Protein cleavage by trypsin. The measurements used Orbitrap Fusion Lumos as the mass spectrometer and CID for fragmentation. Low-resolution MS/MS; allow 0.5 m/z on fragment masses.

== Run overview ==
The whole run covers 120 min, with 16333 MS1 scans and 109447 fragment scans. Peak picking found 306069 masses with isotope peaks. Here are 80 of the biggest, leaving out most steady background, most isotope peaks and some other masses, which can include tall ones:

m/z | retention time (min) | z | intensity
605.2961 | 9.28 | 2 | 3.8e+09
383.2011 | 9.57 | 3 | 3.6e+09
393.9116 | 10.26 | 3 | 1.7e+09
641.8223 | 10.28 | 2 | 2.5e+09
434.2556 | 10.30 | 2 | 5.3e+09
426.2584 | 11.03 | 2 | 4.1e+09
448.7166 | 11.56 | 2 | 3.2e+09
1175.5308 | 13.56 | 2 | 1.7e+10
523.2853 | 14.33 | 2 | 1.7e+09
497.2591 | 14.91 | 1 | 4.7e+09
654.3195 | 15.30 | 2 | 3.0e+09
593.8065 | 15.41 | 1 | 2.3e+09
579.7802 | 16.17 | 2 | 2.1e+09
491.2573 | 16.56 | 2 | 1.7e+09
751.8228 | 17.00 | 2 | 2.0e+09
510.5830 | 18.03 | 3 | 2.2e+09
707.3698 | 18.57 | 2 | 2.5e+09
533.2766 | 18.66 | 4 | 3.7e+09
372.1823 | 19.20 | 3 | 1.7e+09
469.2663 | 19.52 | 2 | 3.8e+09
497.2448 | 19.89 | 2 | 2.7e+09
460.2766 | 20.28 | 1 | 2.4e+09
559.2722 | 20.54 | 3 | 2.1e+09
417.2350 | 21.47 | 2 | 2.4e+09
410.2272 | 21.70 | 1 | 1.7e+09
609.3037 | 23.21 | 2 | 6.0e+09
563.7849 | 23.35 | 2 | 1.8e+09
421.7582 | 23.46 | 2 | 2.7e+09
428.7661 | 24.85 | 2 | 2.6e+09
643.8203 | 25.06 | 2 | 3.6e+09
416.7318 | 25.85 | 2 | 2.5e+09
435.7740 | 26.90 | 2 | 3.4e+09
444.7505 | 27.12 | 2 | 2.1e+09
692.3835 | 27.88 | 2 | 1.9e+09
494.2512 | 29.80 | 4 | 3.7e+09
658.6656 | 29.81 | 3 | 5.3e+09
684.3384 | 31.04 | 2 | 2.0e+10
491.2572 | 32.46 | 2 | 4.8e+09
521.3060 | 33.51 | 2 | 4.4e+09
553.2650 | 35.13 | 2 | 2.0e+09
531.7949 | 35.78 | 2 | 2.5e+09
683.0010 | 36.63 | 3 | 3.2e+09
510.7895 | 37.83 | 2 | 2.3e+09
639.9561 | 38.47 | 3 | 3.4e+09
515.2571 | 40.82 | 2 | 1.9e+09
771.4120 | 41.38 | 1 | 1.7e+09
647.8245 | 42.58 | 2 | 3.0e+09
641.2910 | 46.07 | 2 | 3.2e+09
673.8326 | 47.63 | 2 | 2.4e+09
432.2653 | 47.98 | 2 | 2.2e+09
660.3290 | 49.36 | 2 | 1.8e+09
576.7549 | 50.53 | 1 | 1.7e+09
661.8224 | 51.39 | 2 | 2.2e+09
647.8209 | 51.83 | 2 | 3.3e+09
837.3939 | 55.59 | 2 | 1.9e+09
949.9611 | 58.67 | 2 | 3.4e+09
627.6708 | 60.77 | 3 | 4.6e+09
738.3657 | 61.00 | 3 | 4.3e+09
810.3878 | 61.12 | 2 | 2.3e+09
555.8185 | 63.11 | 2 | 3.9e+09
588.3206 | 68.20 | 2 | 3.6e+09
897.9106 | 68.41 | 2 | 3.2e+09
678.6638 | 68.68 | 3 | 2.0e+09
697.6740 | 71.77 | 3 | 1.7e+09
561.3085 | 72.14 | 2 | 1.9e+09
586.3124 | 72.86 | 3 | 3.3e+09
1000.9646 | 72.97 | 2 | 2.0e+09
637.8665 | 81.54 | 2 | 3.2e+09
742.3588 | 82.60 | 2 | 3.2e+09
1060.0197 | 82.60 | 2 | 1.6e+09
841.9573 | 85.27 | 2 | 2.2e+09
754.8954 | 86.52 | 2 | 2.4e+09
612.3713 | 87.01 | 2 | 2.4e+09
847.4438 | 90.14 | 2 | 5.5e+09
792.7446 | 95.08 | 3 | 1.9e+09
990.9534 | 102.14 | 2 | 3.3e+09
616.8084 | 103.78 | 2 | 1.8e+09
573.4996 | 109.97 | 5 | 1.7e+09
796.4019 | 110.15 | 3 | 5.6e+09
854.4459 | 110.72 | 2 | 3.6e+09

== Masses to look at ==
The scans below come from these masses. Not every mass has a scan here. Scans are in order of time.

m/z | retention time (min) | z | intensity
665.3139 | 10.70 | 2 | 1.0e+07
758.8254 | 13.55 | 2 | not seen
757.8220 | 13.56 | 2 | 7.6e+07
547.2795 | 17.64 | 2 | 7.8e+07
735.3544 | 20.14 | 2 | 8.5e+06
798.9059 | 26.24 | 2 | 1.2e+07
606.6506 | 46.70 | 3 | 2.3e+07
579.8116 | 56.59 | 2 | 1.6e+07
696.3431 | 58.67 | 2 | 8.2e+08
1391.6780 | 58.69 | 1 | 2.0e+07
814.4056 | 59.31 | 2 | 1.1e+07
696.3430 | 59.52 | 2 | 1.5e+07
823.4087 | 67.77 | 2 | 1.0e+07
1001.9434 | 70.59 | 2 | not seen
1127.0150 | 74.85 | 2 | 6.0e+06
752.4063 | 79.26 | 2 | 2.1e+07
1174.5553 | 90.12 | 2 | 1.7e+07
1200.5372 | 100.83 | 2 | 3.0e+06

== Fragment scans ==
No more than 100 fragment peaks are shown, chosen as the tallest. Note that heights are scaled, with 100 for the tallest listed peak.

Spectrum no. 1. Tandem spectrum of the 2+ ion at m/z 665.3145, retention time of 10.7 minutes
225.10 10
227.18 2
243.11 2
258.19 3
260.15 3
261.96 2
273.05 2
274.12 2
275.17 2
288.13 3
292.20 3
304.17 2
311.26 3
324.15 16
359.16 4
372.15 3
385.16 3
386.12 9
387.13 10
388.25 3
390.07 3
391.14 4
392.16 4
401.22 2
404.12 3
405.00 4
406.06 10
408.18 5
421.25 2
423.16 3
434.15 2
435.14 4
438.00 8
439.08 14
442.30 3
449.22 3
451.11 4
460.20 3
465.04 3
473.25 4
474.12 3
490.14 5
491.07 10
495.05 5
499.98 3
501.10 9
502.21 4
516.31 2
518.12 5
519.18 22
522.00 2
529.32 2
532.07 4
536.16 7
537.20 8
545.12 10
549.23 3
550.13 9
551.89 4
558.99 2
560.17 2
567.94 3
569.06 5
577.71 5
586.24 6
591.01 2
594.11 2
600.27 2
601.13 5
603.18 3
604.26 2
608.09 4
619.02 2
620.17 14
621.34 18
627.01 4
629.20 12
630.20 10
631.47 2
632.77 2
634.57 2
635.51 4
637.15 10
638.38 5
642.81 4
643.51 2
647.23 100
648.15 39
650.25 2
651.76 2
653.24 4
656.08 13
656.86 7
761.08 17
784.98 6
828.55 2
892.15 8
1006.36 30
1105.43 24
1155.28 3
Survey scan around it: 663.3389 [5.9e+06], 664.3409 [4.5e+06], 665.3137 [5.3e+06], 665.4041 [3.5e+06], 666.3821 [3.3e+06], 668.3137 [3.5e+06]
Peaks accounted for: 359.16 y3 +IAR, 545.12 y5 +GE, 761.08 y7 +TD, 1006.36 y9 +NM, 1105.43 y10 +V, 225.10 b2 +SH, 324.15 b3 +V, 438.00 b4 +N, 569.06 b5 +M, 1155.28 b11, 656.08 parent-H2O^2
Proposed peptide: SHVNMTDGEIAR
Estimated probability: 0.99
Close rivals: -

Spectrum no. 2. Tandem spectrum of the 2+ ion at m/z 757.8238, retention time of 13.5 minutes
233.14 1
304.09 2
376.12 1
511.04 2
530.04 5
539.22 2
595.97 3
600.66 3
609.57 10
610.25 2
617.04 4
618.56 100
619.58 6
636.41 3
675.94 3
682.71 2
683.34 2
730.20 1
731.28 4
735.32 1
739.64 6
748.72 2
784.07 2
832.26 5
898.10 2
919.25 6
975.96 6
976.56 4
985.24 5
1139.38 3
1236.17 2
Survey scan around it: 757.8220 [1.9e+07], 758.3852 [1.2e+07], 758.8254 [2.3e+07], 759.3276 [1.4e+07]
Peaks accounted for: 304.09 y2 +ER, 530.04 y4 +PE, 617.04 y5 +S, 731.28 y6 +N, 832.26 y7 +T, 919.25 y8 +S, 1139.38 y10 +YG, 618.56 y11^2 +P, 376.12 b3 +YDP, 539.22 b4 +Y, 595.97 b5 +G, 683.34 b6 +S, 985.24 b9 +TNS, 609.57 y11-H2O^2, 748.72 parent-H2O^2
Proposed peptide: YDPYGSTNSPEER
Estimated probability: 0.99
Close rivals: -

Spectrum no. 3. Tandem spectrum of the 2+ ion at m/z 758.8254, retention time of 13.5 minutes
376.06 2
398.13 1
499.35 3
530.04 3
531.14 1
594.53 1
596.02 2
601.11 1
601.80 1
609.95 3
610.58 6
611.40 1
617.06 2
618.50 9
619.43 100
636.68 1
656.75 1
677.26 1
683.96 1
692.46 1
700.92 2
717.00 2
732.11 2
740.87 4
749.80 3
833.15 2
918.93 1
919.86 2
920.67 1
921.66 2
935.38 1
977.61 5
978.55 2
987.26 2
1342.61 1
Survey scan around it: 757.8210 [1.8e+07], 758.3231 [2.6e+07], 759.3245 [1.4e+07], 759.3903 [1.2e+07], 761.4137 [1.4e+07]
Peaks accounted for: 530.04 y4, 617.06 y5 +S, 619.43 y11^2, 531.14 y4 13C
Proposed peptide: YDPYGSTN[Deamidated]SPEER selected as M+1
Estimated probability: 0.30
Close rivals: YDPYGSTNSPEER selected as M+2 0.30

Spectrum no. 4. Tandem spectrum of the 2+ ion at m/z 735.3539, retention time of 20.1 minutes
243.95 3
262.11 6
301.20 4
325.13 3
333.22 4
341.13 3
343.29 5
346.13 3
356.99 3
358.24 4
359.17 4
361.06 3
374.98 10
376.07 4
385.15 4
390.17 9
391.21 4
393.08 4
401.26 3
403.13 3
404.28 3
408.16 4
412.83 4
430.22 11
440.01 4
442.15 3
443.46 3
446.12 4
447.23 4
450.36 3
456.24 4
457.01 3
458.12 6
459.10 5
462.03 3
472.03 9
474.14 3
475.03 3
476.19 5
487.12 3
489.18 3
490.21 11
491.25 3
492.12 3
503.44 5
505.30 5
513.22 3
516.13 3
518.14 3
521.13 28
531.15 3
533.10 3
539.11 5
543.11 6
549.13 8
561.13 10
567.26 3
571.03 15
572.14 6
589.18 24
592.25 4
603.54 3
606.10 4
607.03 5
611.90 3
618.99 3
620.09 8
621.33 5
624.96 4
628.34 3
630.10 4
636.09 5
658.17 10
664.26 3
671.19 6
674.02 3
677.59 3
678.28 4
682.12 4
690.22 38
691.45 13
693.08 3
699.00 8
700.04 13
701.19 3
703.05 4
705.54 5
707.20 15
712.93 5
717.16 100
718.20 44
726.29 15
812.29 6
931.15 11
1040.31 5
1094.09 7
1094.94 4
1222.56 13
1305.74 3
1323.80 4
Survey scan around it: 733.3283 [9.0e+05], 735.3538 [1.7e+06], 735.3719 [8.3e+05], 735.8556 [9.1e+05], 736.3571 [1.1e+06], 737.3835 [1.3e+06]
Peaks accounted for: 539.11 y4, 812.29 y6 +SW, 1040.31 y8 +VE, 243.95 b2 +SR, 430.22 b4 +AD, 658.17 b6 +VE, 931.15 b8 +SW, 1222.56 b10 +YQ, 707.20 y5-H2O, 717.16 a7, 521.13 y4-H2O or y8^2, 726.29 parent-H2O^2
Proposed peptide: SRADVESWYQTK
Estimated probability: 0.98
Close rivals: -

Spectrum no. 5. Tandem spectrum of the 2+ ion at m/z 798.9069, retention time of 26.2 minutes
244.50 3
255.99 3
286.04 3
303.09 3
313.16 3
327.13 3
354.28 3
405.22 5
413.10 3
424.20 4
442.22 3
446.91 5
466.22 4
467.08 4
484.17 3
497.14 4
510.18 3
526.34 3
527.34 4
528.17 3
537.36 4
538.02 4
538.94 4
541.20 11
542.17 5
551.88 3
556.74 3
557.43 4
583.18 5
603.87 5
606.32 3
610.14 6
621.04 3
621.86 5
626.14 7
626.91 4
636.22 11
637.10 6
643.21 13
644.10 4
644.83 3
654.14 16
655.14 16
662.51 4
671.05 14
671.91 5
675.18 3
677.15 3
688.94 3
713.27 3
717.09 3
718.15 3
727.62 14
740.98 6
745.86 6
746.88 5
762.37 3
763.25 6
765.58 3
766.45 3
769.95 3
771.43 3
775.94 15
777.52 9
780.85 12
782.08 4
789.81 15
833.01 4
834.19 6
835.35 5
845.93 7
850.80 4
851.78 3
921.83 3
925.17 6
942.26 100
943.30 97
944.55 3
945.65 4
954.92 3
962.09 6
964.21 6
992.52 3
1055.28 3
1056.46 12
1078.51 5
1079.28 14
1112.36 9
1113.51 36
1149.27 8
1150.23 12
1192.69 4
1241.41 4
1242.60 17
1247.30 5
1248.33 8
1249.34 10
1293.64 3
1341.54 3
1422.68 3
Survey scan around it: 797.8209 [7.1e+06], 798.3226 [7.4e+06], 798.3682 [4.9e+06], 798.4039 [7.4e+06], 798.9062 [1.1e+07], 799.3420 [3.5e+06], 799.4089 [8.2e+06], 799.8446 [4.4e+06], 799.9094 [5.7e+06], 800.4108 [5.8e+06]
Peaks accounted for: 405.22 y3 +TER, 643.21 y5 +HT, 942.26 y8 +PSD, 1055.28 y9 +L, 1112.36 y10 +G, 1241.41 y11 +E, 671.05 y12^2 +V, 727.62 y13^2 +I, 255.99 b3 +AAI, 484.17 b5 +VE, 541.20 b6 +G, 654.14 b7 +L, 286.04 y2-H2O, 626.14 y5-NH3, 466.22 b5-H2O, 636.22 b7-H2O, 327.13 a4, 644.10 y5 13C
Proposed peptide: AAIVEGLPSDHTTER selected as M+1
Estimated probability: 0.99
Close rivals: -

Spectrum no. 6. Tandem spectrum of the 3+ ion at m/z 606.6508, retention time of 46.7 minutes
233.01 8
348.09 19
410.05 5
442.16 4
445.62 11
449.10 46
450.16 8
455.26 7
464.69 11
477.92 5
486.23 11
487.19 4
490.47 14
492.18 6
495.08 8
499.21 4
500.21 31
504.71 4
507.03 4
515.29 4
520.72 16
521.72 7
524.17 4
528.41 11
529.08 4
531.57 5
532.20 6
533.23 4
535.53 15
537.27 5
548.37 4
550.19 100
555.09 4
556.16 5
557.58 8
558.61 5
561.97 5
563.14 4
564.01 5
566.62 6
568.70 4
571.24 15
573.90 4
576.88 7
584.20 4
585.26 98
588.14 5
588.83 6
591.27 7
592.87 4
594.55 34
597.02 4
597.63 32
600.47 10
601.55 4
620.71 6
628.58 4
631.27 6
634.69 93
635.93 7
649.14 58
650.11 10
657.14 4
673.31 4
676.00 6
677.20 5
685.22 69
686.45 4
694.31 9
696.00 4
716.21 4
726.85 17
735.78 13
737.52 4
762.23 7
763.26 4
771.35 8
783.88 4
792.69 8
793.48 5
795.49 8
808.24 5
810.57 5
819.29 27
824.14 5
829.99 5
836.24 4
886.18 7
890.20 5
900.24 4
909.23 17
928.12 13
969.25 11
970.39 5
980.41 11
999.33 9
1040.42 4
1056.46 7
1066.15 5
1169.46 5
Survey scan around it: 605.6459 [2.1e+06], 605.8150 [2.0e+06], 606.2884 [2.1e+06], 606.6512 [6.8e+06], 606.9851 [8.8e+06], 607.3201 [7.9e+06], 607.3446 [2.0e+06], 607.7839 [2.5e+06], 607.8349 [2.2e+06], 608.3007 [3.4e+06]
Peaks accounted for: 348.09 y3 +NSK, 449.10 y4 +T, 550.19 y5 +T, 649.14 y6 +V, 819.29 y8 +GL, 445.62 y9^2 +A, 495.08 y10^2 +V, 771.35 y16^2, 464.69 b9^2, 999.33 b10 +A, 500.21 b10^2, 1056.46 b11 +G, 1169.46 b12 +L, 585.26 b12^2, 634.69 b13^2 +V, 685.22 b14^2 +T, 735.78 b15^2 +T, 532.20 y5-H2O, 631.27 y6-H2O, 486.23 y10-H2O^2, 726.85 b15-H2O^2, 450.16 y4 13C, 650.11 y6 13C
Proposed peptide: YLGGHSDVVAGLVTTNSK
Estimated probability: 0.99
Close rivals: -

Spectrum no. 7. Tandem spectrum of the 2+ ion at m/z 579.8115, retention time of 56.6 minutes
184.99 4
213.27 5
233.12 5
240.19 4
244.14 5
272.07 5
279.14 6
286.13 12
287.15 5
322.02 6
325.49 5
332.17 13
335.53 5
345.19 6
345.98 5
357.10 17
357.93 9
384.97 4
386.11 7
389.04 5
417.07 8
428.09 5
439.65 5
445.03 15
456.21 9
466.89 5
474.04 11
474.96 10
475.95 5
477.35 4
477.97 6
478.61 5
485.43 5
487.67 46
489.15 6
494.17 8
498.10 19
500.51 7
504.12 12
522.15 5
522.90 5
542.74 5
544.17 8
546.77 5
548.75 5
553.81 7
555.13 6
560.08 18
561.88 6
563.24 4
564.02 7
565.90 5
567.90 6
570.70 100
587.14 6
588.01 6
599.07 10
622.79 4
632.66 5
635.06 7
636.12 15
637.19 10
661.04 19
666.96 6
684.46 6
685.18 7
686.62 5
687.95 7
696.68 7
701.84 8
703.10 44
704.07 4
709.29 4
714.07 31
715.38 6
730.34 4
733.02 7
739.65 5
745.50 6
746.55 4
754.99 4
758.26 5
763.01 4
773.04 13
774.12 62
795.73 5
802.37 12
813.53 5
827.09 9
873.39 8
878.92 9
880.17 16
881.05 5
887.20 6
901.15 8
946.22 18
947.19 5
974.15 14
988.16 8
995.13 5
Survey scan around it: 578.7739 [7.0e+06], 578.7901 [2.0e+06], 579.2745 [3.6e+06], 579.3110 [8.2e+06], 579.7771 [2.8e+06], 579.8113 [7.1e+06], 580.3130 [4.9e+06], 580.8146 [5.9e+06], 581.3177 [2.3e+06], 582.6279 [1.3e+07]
Peaks accounted for: 272.07 y2 +PR, 498.10 y4 +PE, 599.07 y5 +T, 714.07 y6 +D, 827.09 y7 +L, 974.15 y8 +F, 487.67 y8^2, 184.99 b2 +AL, 332.17 b3 +F, 445.03 b4 +L, 560.08 b5 +D, 661.04 b6 +T, 758.26 b7 +P, 887.20 b8 +E, 417.07 a4, 570.70 parent-H2O^2
Proposed peptide: ALFLDTPEPR
Estimated probability: 0.99
Close rivals: -

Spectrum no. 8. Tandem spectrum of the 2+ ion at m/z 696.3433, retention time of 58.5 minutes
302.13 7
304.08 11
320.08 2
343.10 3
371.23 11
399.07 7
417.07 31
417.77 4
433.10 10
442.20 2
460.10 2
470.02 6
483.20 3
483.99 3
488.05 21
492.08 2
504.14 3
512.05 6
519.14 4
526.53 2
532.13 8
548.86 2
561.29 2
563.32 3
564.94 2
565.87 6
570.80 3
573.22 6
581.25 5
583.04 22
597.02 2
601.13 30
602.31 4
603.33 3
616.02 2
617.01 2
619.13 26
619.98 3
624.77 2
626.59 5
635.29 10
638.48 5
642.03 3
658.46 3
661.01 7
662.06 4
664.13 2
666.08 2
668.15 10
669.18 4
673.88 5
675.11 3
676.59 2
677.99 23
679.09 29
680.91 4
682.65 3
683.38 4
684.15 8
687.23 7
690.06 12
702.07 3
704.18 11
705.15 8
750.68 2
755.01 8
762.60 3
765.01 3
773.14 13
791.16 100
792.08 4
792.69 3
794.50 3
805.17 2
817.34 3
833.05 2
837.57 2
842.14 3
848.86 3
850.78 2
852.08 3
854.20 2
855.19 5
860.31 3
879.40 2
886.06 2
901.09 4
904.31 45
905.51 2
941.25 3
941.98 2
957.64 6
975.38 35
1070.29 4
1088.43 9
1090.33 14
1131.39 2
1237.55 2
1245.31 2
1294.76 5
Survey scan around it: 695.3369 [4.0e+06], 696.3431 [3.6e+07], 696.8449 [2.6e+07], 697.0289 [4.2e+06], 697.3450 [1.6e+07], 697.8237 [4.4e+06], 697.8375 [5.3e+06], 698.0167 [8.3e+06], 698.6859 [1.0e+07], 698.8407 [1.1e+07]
Peaks accounted for: 304.08 y2 +ER, 433.10 y3 +E, 532.13 y4 +V, 619.13 y5 +S, 690.06 y6 +A, 791.16 y7 +T, 904.31 y8 +I, 975.38 y9 +A, 1090.33 y10 +D, 302.13 b3 +PGF, 417.07 b4 +D, 488.05 b5 +A, 601.13 b6 +I, 773.14 b8 +TA, 860.31 b9 +S, 1088.43 b11 +VE, 399.07 b4-H2O, 470.02 b5-H2O, 583.04 b6-H2O, 684.15 b7-H2O, 941.25 b10-H2O, 1070.29 b11-H2O, 460.10 a5, 602.31 b6 13C, 619.98 y5 13C, 792.08 y7 13C
Proposed peptide: PGFDAITASVEER
Estimated probability: 0.99
Close rivals: -

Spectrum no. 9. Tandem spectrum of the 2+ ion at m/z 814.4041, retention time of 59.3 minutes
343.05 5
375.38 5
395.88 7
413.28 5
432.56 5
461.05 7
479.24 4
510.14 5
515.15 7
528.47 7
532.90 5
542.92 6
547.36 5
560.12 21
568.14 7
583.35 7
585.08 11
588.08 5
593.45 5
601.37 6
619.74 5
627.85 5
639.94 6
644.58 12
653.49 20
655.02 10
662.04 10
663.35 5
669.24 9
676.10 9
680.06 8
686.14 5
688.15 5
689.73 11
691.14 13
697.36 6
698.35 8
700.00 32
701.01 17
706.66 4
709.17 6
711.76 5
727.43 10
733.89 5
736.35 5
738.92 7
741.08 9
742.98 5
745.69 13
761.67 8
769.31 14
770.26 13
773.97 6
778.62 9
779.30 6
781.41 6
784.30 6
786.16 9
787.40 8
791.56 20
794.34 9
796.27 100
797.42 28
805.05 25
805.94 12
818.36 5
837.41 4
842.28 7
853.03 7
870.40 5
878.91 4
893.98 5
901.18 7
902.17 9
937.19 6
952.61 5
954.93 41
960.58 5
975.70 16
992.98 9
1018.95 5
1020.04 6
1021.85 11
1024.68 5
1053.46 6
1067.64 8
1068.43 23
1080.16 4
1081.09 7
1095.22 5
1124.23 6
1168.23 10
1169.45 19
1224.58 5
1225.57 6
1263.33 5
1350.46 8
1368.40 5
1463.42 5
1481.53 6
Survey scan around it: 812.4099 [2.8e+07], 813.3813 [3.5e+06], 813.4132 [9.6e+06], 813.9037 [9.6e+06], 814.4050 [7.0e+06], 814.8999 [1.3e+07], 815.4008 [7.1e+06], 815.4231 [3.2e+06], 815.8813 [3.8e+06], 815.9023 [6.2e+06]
Peaks accounted for: 547.36 y5, 662.04 y6 +D, 791.56 y7 +E, 1067.64 y9 +LY, 585.08 y10^2 +T, 653.49 y11^2 +H, 560.12 b5, 818.36 b7-H2O, 805.05 parent-H2O^2
Proposed peptide: SSFHTLYEDSLSLK selected as M+1
Estimated probability: 0.99
Close rivals: -

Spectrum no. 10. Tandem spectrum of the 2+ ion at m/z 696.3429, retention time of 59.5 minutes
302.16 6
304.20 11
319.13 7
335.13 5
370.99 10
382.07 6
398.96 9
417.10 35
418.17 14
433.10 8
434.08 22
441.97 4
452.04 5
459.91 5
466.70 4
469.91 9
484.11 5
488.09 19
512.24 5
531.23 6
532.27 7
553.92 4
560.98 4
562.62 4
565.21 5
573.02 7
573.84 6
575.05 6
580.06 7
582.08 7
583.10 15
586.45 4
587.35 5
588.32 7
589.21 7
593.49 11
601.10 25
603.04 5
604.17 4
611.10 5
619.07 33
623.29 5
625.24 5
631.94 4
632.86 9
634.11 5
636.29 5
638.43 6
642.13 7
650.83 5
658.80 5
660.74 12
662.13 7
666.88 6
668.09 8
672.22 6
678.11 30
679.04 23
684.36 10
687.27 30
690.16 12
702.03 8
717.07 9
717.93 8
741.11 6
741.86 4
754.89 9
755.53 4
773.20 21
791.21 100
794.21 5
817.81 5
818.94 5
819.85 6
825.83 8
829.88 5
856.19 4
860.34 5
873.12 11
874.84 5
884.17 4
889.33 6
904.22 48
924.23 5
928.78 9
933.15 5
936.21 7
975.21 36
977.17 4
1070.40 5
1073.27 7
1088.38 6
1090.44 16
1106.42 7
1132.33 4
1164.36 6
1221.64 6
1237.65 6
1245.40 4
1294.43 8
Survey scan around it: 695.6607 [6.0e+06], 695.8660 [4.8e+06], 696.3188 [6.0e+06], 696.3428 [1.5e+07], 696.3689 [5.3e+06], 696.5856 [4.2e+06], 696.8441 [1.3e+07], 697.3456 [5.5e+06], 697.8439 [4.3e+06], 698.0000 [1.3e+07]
The same precursor as scan 8. Shared peaks include scan 8's y3, y4, y5, y6, y7, y8, y9 and y10.
Peaks accounted for: 304.20 y2 +ER, 433.10 y3 +E, 532.27 y4 +V, 619.07 y5 +S, 690.16 y6 +A, 791.21 y7 +T, 904.22 y8 +I, 975.21 y9 +A, 1090.44 y10 +D, 1294.43 y12 +GF, 417.10 b4, 488.09 b5 +A, 601.10 b6 +I, 702.03 b7 +T, 773.20 b8 +A, 860.34 b9 +S, 1088.38 b11 +VE, 672.22 y6-H2O, 398.96 b4-H2O, 469.91 b5-H2O, 583.10 b6-H2O, 684.36 b7-H2O, 1070.40 b11-H2O, 687.27 parent-H2O^2
Proposed peptide: PGFDAITASVEER
Estimated probability: 0.99
Close rivals: -

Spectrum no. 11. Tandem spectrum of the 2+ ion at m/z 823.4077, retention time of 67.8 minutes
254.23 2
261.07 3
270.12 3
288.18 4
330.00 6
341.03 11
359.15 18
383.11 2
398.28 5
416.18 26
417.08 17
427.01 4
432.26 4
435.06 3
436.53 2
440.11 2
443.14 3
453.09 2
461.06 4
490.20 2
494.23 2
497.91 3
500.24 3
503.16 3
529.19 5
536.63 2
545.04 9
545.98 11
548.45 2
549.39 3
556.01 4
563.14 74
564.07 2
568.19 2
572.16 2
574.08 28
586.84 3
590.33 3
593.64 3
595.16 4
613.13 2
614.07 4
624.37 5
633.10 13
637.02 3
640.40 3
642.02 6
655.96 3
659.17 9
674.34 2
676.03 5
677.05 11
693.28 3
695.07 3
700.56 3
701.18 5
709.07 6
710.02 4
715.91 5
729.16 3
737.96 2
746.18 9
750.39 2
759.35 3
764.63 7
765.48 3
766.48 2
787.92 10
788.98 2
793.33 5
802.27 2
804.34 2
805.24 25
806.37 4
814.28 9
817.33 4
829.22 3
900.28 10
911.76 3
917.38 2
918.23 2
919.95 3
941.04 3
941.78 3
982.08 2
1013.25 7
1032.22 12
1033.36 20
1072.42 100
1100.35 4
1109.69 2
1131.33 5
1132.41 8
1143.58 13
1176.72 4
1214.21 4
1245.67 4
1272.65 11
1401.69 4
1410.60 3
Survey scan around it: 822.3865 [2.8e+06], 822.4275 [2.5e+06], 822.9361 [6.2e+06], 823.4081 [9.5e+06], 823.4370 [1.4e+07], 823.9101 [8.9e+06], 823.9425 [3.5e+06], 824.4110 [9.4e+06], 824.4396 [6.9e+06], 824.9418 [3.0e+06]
Peaks accounted for: 288.18 y2 +LR, 633.10 y5 +SEE, 746.18 y6 +L, 817.33 y7 +A, 1072.42 y10 +PSA, 1143.58 y11 +A, 1272.65 y12 +E, 503.16 b4, 574.08 b5 +A, 829.22 b8 +PSA, 900.28 b9 +A, 1013.25 b10 +L, 1100.35 b11 +S, 270.12 y2-H2O, 529.19 y4-NH3, 563.14 y11-H2O^2, 556.01 b5-H2O, 545.98 y4 or a5, 814.28 parent-H2O^2
Proposed peptide: MIEEAPSAALSEELR
Estimated probability: 0.99
Close rivals: -

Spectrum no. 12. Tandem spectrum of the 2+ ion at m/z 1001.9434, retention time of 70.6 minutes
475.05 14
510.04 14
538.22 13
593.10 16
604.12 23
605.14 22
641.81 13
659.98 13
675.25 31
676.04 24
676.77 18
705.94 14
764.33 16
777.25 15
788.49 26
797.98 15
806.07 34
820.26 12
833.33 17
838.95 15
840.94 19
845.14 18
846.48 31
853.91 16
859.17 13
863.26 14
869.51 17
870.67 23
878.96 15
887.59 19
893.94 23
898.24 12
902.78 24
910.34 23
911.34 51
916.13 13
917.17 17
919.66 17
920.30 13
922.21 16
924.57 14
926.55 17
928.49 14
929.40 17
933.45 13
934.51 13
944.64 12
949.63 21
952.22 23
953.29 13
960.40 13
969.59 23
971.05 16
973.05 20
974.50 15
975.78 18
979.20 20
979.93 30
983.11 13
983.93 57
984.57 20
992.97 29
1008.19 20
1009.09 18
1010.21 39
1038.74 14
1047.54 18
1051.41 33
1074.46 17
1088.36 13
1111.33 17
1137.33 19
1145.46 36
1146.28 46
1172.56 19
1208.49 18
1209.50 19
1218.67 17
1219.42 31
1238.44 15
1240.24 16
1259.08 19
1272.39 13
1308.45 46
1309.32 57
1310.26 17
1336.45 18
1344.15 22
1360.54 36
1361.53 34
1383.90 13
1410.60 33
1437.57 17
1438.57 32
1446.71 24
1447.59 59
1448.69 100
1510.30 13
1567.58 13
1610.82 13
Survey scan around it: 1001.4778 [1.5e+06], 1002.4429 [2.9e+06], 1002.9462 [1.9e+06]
Peaks accounted for: 475.05 y4, 604.12 y5 +E, 675.25 y6 +A, 788.49 y7 +L, 1145.46 y9 +C[Nethylmaleimide]E, 1308.45 y10 +Y, 1437.57 y11 +E, 840.94 y13^2 +NE, 869.51 y14^2 +G
Proposed peptide: YTGNEEYC[Nethylmaleimide]ELAEQSIK selected as M+1
Estimated probability: 0.99
Close rivals: -

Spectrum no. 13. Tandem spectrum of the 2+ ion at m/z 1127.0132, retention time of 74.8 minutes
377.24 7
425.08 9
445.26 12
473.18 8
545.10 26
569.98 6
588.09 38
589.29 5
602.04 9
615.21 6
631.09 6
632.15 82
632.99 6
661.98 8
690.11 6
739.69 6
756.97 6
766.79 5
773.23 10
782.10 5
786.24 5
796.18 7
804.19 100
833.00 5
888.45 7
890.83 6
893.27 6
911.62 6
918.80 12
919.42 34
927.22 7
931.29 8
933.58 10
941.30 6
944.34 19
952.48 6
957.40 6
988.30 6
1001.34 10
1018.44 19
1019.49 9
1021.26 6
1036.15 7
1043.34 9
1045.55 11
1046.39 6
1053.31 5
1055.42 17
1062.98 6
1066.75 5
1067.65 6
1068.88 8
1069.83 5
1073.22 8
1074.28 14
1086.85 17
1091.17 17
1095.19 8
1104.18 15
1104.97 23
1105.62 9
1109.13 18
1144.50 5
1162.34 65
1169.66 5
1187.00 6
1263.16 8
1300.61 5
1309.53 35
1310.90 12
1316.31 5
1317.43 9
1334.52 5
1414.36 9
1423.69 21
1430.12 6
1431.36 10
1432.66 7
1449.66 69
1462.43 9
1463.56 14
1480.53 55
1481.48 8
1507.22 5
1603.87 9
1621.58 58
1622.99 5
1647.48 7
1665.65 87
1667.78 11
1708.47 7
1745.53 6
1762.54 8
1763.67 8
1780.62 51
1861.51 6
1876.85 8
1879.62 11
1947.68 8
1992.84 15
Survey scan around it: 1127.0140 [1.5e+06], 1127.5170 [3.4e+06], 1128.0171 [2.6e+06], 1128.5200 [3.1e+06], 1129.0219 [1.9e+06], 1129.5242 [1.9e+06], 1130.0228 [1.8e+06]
Peaks accounted for: 377.24 y3 +AMR, 545.10 y5 +PA, 632.15 y6 +S, 804.19 y8 +GD, 919.42 y9 +D, 1018.44 y10 +V, 1105.62 y11 +S, 1162.34 y12 +G, 1309.53 y13 +F, 1423.69 y14 +N, 1480.53 y15 +G, 1665.65 y17 +GQ, 1780.62 y18 +D, 890.83 y18^2, 1879.62 y19 +V, 1992.84 y20 +L, 1045.55 y21^2 +P, 473.18 b4, 588.09 b5 +D, 773.23 b7 +GQ, 944.34 b9 +GN, 1091.17 b10 +F, 1334.52 b13 +GSV, 1449.66 b14 +D, 1621.58 b16 +GD, 1708.47 b17 +S, 1876.85 b19 +PA, 1947.68 b20 +A, 615.21 y6-NH3, 786.24 y8-H2O, 1001.34 y10-NH3, 1144.50 y12-H2O, 1462.43 y15-H2O, 1463.56 y15-NH3, 1647.48 y17-H2O, 1762.54 y18-H2O, 931.29 y19-H2O^2, 927.22 b9-NH3, 1074.28 b10-NH3, 1317.43 b13-NH3, 1431.36 b14-H2O, 1432.66 b14-NH3, 445.26 a4, 632.99 y6 13C, 1019.49 y10 13C, 1481.48 y15 13C
Proposed peptide: YPLVDGQGNFGSVDGDSPAAMR
Estimated probability: 0.99
Close rivals: -

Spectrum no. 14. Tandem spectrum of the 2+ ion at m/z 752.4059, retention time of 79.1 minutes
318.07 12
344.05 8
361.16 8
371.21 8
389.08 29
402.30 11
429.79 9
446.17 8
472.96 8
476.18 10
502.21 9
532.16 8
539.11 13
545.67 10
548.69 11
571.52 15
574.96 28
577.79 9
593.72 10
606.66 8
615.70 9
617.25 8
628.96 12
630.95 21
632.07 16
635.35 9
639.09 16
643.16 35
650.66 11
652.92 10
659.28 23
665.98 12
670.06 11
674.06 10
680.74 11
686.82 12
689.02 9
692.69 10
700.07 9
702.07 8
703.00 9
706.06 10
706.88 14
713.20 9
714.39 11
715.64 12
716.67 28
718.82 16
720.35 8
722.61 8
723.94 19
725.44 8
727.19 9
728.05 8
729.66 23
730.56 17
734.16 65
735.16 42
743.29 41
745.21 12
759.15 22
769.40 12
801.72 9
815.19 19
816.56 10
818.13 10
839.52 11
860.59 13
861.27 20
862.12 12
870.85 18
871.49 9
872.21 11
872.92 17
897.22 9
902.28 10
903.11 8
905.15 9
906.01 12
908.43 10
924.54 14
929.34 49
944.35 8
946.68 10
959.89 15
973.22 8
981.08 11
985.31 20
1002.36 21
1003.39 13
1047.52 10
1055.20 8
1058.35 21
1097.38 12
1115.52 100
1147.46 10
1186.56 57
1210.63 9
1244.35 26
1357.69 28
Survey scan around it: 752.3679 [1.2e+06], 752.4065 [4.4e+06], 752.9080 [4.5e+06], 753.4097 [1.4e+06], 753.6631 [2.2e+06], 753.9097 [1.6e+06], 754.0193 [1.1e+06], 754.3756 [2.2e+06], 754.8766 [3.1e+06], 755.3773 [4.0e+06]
Peaks accounted for: 502.21 y4, 759.15 y6 +QE, 872.21 y7 +L, 929.34 y8 +G, 1058.35 y9 +E, 1115.52 y10 +G, 1186.56 y11 +A, 643.16 y12^2 +V, 318.07 b3 +AFV, 446.17 b5 +AG, 574.96 b6 +E, 745.21 b8 +GL, 1002.36 b10 +QE, 1244.35 b12 +IE, 1357.69 b13 +L, 727.19 b8-H2O, 985.31 b10-NH3, 361.16 a4, 389.08 b4 or y3, 1097.38 b11-H2O or y10-H2O, 743.29 parent-H2O^2, 1003.39 b10 13C
Proposed peptide: AFVAGEGLQEIELK
Estimated probability: 0.99
Close rivals: -

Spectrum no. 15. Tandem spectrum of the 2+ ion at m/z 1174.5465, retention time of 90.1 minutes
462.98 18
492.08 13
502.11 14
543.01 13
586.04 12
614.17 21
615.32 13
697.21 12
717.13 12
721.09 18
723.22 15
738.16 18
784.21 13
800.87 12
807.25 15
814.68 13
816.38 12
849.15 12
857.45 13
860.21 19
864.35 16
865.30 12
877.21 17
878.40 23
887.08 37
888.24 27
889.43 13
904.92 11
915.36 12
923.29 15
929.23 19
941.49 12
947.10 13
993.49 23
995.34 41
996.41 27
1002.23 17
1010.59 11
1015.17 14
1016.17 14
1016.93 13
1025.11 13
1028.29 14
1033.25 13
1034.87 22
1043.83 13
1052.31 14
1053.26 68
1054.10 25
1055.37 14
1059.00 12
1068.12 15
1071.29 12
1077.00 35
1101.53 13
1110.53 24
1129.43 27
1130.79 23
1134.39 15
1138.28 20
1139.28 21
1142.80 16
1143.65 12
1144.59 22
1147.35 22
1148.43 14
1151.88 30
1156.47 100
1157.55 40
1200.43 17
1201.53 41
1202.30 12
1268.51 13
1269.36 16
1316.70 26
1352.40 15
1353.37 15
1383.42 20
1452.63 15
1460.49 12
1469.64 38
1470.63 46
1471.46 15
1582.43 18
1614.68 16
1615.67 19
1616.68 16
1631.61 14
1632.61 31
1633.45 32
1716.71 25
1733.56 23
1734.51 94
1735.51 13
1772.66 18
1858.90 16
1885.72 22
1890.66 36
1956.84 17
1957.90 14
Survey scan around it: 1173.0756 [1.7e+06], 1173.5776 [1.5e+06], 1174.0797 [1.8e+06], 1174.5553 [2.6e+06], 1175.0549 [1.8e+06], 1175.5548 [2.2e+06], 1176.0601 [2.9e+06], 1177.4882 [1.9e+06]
Peaks accounted for: 462.98 y4, 723.22 y6 +FL, 995.34 y9 +GSQ, 1110.53 y10 +D, 1268.51 y12 +TG, 1383.42 y13 +N[Deamidated], 1470.63 y14 +S, 1734.51 y16 +TY, 1890.66 y18 +GV, 614.17 b7, 878.40 b9 +TY, 1772.66 b18, 1885.72 b19 +L, 1956.84 b20 +A, 697.21 b8-H2O, 860.21 b9-H2O, 996.41 y9 13C, 1471.46 y14 13C, 1735.51 y16 13C, 1957.90 b20 13C
Proposed peptide: APAAFGVTYSN[Deamidated]TGDGSQFLANMK
Estimated probability: 0.95
Close rivals: -

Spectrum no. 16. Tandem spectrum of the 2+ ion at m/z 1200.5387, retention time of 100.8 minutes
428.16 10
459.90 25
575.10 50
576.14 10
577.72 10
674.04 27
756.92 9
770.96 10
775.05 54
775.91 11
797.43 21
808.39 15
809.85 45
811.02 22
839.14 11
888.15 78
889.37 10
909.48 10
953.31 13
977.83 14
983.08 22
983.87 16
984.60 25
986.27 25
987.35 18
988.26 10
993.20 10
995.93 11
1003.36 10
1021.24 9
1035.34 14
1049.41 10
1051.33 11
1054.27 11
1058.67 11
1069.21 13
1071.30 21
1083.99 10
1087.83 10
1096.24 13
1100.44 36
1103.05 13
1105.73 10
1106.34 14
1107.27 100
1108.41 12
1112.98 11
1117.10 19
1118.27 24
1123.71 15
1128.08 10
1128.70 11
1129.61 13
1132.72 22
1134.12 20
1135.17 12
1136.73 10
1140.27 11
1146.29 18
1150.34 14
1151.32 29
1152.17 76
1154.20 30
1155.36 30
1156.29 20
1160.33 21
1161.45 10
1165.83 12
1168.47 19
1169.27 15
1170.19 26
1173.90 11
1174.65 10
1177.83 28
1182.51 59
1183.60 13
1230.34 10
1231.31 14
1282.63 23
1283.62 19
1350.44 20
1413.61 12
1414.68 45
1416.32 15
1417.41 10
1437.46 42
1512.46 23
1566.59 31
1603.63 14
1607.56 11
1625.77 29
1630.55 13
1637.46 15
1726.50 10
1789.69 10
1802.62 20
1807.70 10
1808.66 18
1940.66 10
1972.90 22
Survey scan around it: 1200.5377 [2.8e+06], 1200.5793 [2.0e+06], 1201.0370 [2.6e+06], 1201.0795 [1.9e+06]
Peaks accounted for: 459.90 y3 +GC[Nethylmaleimide]R, 575.10 y4 +D, 674.04 y5 +V, 775.05 y6 +T, 888.15 y7 +L, 1350.44 y11, 1437.46 y12 +S, 1566.59 y13 +E, 1637.46 y14 +A, 1808.66 y16 +GN, 1512.46 b14, 1726.50 b16 +LT, 1940.66 b18 +VD, 1071.30 y9-NH3, 1607.56 b15-H2O, 1807.70 b17-H2O, 576.14 y4 13C, 775.91 y6 13C
Proposed peptide: IYDAEGNAESFDTVLTVDGC[Nethylmaleimide]R
Estimated probability: 0.95
Close rivals: -

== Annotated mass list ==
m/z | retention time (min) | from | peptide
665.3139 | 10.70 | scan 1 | SHVNMTDGEIAR
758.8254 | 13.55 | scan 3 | YDPYGSTN[Deamidated]SPEER selected as M+1 (only a guess)
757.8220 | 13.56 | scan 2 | YDPYGSTNSPEER
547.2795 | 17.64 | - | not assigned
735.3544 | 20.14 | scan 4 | SRADVESWYQTK
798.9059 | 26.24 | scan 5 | AAIVEGLPSDHTTER selected as M+1
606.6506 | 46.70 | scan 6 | YLGGHSDVVAGLVTTNSK
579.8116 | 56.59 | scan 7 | ALFLDTPEPR
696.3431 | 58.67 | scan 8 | PGFDAITASVEER
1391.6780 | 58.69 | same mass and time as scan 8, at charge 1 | PGFDAITASVEER
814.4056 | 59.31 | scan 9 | SSFHTLYEDSLSLK selected as M+1
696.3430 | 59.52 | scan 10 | PGFDAITASVEER
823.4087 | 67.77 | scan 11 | MIEEAPSAALSEELR
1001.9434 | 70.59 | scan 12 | YTGNEEYC[Nethylmaleimide]ELAEQSIK selected as M+1
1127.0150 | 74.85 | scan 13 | YPLVDGQGNFGSVDGDSPAAMR
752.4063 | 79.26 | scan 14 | AFVAGEGLQEIELK
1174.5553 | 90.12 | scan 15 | APAAFGVTYSN[Deamidated]TGDGSQFLANMK
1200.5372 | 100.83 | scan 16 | IYDAEGNAESFDTVLTVDGC[Nethylmaleimide]R